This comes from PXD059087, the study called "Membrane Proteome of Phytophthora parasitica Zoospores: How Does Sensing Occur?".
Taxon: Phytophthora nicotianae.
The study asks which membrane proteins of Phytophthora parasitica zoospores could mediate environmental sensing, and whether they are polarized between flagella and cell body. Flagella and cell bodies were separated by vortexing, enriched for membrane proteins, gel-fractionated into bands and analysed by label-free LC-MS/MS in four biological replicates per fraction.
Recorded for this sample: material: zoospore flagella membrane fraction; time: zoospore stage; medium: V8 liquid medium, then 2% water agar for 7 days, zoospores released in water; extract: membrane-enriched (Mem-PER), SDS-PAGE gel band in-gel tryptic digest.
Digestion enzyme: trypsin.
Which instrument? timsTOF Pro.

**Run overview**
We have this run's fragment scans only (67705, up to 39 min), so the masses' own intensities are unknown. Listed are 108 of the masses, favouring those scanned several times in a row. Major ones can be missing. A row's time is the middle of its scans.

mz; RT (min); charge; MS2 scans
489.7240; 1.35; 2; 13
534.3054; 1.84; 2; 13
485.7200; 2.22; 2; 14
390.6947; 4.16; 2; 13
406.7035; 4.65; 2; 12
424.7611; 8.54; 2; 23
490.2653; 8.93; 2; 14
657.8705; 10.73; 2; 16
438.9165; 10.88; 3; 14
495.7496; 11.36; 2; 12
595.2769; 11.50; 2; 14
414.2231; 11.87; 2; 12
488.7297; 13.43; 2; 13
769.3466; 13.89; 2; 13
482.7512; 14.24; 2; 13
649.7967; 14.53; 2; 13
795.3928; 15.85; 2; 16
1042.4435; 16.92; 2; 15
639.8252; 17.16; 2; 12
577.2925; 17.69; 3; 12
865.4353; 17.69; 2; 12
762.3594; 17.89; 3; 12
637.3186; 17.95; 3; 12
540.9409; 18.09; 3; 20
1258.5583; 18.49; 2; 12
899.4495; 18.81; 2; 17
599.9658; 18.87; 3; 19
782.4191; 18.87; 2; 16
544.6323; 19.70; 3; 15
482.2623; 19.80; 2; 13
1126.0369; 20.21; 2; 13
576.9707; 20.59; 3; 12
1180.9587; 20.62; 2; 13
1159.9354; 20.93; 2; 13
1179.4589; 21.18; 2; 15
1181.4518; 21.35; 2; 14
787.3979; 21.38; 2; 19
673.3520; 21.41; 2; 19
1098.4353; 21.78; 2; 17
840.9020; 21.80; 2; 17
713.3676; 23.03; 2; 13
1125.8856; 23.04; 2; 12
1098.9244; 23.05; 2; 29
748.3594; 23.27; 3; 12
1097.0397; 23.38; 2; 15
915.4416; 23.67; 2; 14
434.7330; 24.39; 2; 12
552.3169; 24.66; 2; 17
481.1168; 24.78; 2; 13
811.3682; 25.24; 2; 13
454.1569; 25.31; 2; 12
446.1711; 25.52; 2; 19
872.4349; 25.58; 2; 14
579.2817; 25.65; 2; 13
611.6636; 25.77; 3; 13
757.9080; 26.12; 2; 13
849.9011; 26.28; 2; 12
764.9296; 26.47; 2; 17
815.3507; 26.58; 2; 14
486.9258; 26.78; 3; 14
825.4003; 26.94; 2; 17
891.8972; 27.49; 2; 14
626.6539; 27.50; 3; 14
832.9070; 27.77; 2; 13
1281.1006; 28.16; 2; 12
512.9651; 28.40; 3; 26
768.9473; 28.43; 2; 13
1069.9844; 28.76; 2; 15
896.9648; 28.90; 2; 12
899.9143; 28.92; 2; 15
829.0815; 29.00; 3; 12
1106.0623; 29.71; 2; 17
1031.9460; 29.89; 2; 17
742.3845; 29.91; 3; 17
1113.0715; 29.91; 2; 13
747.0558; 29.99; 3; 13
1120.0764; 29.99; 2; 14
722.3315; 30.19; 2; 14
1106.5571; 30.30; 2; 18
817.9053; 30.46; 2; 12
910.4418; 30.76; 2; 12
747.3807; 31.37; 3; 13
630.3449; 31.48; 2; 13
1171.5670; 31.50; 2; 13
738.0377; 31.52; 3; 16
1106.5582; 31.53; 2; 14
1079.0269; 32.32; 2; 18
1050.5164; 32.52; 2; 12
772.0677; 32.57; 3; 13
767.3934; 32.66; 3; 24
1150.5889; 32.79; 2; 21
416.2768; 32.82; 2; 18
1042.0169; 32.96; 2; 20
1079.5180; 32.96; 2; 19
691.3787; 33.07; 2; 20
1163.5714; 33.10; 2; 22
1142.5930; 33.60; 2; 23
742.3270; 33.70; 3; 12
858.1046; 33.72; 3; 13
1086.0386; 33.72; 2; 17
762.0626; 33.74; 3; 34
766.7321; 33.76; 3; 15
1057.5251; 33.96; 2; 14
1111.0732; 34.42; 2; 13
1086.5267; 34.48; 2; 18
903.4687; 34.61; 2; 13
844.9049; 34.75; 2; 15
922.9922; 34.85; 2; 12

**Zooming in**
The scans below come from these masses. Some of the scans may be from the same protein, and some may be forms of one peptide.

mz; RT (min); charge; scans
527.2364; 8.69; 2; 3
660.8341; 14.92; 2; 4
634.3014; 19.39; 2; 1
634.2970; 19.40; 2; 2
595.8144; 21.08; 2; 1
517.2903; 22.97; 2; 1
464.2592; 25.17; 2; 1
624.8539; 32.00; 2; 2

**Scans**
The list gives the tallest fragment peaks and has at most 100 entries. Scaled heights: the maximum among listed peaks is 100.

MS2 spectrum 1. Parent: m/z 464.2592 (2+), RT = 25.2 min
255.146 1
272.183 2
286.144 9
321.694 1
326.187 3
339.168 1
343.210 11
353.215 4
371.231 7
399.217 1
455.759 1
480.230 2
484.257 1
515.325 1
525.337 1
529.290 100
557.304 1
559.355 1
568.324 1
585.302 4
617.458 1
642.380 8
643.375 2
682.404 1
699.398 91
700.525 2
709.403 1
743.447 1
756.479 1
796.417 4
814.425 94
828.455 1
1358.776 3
Ions assigned: 343.210: y3 +APR, 529.290: y4 +W, 642.380: y5 +I, 321.694: y5²⁺, 699.398: y6 +G, 814.425: y7 +D, 286.144: b3 +LDG, 399.217: b4 +I, 585.302: b5 +W, 255.146: y2-NH3, 326.187: y3-NH3, 796.417: y7-H2O, 371.231: a4
Top hit: LDGIWAPR (99%)
Source protein: 40S ribosomal protein S4 (AM587_10005782, W2J7R6)

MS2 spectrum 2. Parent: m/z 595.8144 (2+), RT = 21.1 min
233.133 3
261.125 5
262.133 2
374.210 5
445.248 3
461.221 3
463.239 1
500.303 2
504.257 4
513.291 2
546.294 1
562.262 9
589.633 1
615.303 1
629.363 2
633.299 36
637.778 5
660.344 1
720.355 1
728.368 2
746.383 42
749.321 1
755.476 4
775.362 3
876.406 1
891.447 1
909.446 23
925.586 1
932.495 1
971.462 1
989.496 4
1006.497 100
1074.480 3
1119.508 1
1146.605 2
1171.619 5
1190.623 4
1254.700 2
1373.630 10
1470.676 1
Ions assigned: 562.262: y5, 633.299: y6 +A, 746.383: y7 +I, 909.446: y8 +Y, 1006.497: y9 +P, 445.248: b4, 629.363: b6 +IA, 728.368: y7-H2O, 891.447: y8-H2O, 1190.623: precursor, 261.125: internal-PY, 374.210: internal-IPY, 546.294: internal-PYIAT
Top hit: AIPYIATNDGR (99%)
Source protein: 40S ribosomal protein S4 (AM587_10005782, W2J7R6)

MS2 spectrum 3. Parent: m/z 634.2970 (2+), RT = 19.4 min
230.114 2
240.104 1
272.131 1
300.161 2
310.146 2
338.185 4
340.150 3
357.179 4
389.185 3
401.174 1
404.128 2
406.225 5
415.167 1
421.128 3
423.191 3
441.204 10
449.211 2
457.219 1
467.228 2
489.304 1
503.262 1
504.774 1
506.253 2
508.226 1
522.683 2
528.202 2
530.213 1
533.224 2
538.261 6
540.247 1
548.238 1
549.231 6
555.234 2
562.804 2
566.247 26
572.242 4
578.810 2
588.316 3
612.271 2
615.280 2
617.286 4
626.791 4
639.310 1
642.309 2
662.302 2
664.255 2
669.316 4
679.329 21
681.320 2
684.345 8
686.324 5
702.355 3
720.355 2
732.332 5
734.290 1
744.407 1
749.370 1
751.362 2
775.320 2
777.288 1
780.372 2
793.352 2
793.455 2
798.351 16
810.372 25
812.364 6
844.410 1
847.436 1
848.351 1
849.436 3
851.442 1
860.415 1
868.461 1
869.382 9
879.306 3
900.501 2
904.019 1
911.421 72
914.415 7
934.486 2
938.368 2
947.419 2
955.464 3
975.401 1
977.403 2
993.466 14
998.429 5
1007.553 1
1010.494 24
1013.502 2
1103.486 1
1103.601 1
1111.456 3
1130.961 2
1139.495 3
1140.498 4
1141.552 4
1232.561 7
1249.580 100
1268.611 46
Ions assigned: 566.247: y4, 679.329: y5 +I, 810.372: y6 +M, 911.421: y7 +T, 1010.494: y8 +V, 357.179: b3 +QEV, 702.355: b6 +TMI, 389.185: y3-NH3, 548.238: y4-H2O, 662.302: y5-NH3, 793.352: y6-NH3, 993.466: y8-NH3, 340.150: b3-NH3, 441.204: b4-NH3, 572.242: b5-NH3, 684.345: b6-H2O, 1103.486: b9-H2O, 230.114: a2, 533.224: internal-IC[+57.0215]MQ
Top hit: QEVTMIC[+57.0215]MQK (99%)
Source protein: 40S ribosomal protein S4 (AM587_10005782, W2J7R6)
Probably mixed in: GDVEAEMAEYR, charge 2, m/z 635.28; its peaks: 338.185: y2, 467.228: y3, 798.351: y6, 869.382: y7, 998.429: y8

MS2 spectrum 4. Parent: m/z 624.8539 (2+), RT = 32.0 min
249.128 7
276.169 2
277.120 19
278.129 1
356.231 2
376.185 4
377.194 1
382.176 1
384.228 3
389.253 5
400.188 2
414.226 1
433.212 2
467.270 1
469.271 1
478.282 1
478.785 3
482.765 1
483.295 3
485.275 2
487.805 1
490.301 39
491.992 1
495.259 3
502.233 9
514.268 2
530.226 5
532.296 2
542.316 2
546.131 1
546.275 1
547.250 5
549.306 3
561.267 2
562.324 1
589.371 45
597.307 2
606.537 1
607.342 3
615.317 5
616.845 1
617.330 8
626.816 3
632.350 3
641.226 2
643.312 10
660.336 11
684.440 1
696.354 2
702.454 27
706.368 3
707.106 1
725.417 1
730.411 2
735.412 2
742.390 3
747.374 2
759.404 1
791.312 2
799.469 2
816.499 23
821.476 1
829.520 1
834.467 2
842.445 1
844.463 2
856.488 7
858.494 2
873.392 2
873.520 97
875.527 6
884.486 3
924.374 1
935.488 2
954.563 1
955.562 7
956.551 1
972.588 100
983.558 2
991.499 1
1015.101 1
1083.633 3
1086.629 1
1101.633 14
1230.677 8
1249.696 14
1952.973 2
Ions assigned: 276.169: y2 +TR, 389.253: y3 +I, 490.301: y4 +T, 589.371: y5 +V, 702.454: y6 +L, 816.499: y7 +N, 873.520: y8 +G, 972.588: y9 +V, 1101.633: y10 +E, 277.120: b2 +FE, 376.185: b3 +V, 433.212: b4 +G, 547.250: b5 +N, 660.336: b6 +L, 759.404: b7 +V, 684.440: y6-H2O, 799.469: y7-NH3, 856.488: y8-NH3, 955.562: y9-NH3, 478.282: y9-NH3²⁺, 542.316: y10-H2O²⁺, 530.226: b5-NH3, 643.312: b6-NH3, 842.445: b8-H2O, 249.128: a2, 384.228: internal-VGNL, 400.188: internal-EVGN
Top hit: FEVGNLVTITR (99%)
Source protein: 40S ribosomal protein S4 (AM587_10005782, W2J7R6)

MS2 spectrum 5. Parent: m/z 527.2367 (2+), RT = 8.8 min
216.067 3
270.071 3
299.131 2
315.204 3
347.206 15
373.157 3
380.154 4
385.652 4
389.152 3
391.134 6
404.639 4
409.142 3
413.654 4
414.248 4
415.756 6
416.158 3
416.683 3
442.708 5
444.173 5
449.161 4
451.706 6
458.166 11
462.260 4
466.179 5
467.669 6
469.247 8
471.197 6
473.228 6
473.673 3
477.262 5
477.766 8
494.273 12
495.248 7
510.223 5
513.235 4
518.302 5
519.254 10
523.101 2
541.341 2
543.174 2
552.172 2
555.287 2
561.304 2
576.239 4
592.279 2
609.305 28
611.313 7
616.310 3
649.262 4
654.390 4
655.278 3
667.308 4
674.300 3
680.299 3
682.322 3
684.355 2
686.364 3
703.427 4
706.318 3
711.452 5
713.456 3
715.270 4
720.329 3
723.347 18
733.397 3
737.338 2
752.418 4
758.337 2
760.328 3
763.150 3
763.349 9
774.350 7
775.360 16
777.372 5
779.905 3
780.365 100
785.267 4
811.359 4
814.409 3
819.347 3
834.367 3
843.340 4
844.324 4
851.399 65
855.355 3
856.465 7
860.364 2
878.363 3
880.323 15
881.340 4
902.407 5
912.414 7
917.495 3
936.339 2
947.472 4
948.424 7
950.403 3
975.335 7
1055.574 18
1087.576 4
Ions assigned: 347.206: y3 +ATR, 494.273: y4 +F, 609.305: y5 +D, 723.347: y6 +N, 780.365: y7 +G, 851.399: y8 +A, 592.279: y5-NH3, 706.318: y6-NH3, 763.349: y7-NH3, 834.367: y8-NH3, 543.174: b6-NH3
Top hit: DSAGNDFATR (99%)
Source protein: 40S ribosomal protein S4 (AM587_10005782, W2J7R6)

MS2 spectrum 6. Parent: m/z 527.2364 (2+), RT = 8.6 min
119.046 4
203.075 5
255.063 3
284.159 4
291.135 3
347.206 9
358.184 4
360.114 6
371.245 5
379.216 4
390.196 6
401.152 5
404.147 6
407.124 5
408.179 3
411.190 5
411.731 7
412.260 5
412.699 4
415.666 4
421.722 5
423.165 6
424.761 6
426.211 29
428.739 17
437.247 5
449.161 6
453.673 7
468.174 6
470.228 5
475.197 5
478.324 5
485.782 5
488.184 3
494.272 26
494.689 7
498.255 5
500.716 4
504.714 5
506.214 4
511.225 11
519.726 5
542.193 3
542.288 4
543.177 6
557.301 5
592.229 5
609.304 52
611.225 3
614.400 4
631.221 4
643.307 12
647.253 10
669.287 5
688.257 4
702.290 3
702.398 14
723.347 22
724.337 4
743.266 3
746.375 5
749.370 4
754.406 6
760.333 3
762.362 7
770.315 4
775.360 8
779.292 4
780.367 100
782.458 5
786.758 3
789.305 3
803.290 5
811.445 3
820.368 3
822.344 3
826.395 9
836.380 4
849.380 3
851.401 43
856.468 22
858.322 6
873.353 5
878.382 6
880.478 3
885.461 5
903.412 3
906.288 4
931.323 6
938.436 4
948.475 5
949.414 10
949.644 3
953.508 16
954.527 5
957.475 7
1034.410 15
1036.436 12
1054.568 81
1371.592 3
Same precursor as scan 5 and at about the same time. The peaks in common include that scan's y3, y4, y5, y6, y7 and y8.
Ions assigned: 347.206: y3 +ATR, 494.272: y4 +F, 609.304: y5 +D, 723.347: y6 +N, 780.367: y7 +G, 851.401: y8 +A, 426.211: y8²⁺, 938.436: y9 +S, 762.362: y7-H2O, 542.193: b6-H2O, 543.177: b6-NH3
Top hit: DSAGNDFATR (99%)
Source protein: 40S ribosomal protein S4 (AM587_10005782, W2J7R6)

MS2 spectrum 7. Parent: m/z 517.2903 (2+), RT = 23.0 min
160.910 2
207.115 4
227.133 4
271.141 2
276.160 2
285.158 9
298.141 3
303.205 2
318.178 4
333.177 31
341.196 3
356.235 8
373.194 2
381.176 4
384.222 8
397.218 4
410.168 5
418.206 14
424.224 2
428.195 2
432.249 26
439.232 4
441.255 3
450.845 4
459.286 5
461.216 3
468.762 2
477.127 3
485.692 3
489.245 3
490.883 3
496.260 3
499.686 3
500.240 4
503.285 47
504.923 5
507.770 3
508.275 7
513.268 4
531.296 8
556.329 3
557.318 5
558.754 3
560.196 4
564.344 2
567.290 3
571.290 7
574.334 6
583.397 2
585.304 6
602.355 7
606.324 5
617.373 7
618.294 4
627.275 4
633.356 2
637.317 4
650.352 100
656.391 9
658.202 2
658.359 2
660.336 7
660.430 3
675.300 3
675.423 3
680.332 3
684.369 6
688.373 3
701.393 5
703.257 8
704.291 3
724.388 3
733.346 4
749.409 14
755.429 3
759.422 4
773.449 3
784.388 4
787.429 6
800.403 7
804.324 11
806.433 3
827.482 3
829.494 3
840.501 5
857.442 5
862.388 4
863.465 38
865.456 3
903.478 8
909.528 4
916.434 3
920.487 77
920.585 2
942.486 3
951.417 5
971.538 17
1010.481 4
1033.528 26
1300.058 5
Ions assigned: 276.160: y2 +KE, 333.177: y3 +G, 432.249: y4 +V, 503.285: y5 +A, 650.352: y6 +F, 749.409: y7 +V, 863.465: y8 +N, 920.487: y9 +G, 285.158: b3 +LGN, 384.222: b4 +V, 531.296: b5 +F, 701.393: b7 +AV, 585.304: b6-NH3, 684.369: b7-NH3, 508.275: precursor-H2O²⁺, 271.141: internal-GNV
Top hit: LGNVFAVGKE (99%)
Source protein: 40S ribosomal protein S4 (AM587_10005782, W2J7R6)

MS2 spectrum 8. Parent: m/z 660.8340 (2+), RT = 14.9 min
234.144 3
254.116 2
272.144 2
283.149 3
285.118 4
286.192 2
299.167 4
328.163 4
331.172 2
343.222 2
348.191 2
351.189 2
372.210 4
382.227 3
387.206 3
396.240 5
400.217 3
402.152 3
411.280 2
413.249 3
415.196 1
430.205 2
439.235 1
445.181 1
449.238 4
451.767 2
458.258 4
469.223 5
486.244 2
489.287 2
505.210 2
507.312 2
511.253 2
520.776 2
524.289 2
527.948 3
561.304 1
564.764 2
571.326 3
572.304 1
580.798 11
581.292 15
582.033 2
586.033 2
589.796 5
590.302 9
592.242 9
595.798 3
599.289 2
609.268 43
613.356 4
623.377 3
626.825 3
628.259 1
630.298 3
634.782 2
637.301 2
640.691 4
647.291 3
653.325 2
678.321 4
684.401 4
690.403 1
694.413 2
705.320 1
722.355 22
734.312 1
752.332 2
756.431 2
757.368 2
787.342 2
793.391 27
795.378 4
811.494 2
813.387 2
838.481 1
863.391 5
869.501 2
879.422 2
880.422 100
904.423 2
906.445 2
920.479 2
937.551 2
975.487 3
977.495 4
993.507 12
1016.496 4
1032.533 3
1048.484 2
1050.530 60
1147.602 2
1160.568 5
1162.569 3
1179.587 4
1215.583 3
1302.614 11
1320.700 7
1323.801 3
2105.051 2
Ions assigned: 234.144: y2 +SK, 348.191: y3 +N, 449.238: y4 +T, 609.268: y5 +C[+57.0215], 722.355: y6 +L, 793.391: y7 +A, 880.422: y8 +S, 993.507: y9 +L, 1050.530: y10 +G, 589.796: y11²⁺ +Q, 328.163: b4, 592.242: y5-NH3, 705.320: y6-NH3, 863.391: y8-NH3, 1160.568: y11-H2O, 580.798: y11-H2O²⁺, 254.116: b3-NH3, 511.253: b6-NH3
Top hit: AAQGLSALC[+57.0215]TNSK (99%)
Source protein: SCP domain-containing protein (L915_08575, W2GX14)

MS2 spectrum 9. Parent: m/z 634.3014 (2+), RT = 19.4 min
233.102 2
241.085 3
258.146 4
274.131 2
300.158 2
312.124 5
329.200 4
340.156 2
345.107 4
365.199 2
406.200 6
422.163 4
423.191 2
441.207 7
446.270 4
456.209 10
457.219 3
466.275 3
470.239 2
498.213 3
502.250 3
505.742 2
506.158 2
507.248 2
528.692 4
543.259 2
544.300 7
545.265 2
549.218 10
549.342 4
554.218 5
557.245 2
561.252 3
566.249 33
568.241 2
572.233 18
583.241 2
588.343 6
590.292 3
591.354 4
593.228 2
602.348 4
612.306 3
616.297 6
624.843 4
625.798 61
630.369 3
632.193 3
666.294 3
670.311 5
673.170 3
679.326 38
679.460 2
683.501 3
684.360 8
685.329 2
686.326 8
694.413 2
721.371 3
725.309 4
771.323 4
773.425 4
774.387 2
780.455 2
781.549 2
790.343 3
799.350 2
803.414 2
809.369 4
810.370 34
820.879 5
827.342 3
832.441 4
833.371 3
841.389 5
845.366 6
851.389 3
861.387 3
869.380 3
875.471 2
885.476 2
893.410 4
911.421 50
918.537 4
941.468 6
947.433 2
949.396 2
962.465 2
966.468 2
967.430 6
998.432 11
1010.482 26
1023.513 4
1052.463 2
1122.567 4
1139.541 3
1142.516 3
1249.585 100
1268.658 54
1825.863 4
Same precursor as scan 3 and at about the same time. Shared peaks include that scan's y4, y5, y6, y7 and y8.
Ions assigned: 566.249: y4, 679.326: y5 +I, 810.370: y6 +M, 911.421: y7 +T, 456.209: y7²⁺, 1010.482: y8 +V, 505.742: y8²⁺, 1139.541: y9 +E, 258.146: y2-NH3, 549.218: y4-NH3, 893.410: y7-H2O, 561.252: y9-H2O²⁺, 241.085: b2-NH3, 340.156: b3-NH3, 572.233: b5-NH3, 685.329: b6-NH3, 845.366: b7-NH3
Top hit: QEVTMIC[+57.0215]MQK (99%)
Source protein: 40S ribosomal protein S4 (AM587_10005782, W2J7R6)

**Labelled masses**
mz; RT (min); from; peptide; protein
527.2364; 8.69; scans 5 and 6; DSAGNDFATR; 40S ribosomal protein S4 (W2J7R6)
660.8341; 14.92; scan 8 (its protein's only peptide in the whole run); AAQGLSALC[+57.0215]TNSK; SCP domain-containing protein (W2GX14) (rests on one peptide)
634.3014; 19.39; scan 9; QEVTMIC[+57.0215]MQK; 40S ribosomal protein S4 (W2J7R6)
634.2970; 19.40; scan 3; QEVTMIC[+57.0215]MQK; 40S ribosomal protein S4 (W2J7R6)
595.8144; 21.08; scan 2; AIPYIATNDGR; 40S ribosomal protein S4 (W2J7R6)
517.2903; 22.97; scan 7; LGNVFAVGKE; 40S ribosomal protein S4 (W2J7R6)
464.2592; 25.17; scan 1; LDGIWAPR; 40S ribosomal protein S4 (W2J7R6)
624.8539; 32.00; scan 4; FEVGNLVTITR; 40S ribosomal protein S4 (W2J7R6)

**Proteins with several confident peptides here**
- Scans 1, 2, 3, 4, 5, 6, 7 and 9: 6 peptides of 40S ribosomal protein S4 (AM587_10005782, W2J7R6). These scans cover residues 23-30, 59-68, 135-145, 175-185 and 212-231 of its 261 residues.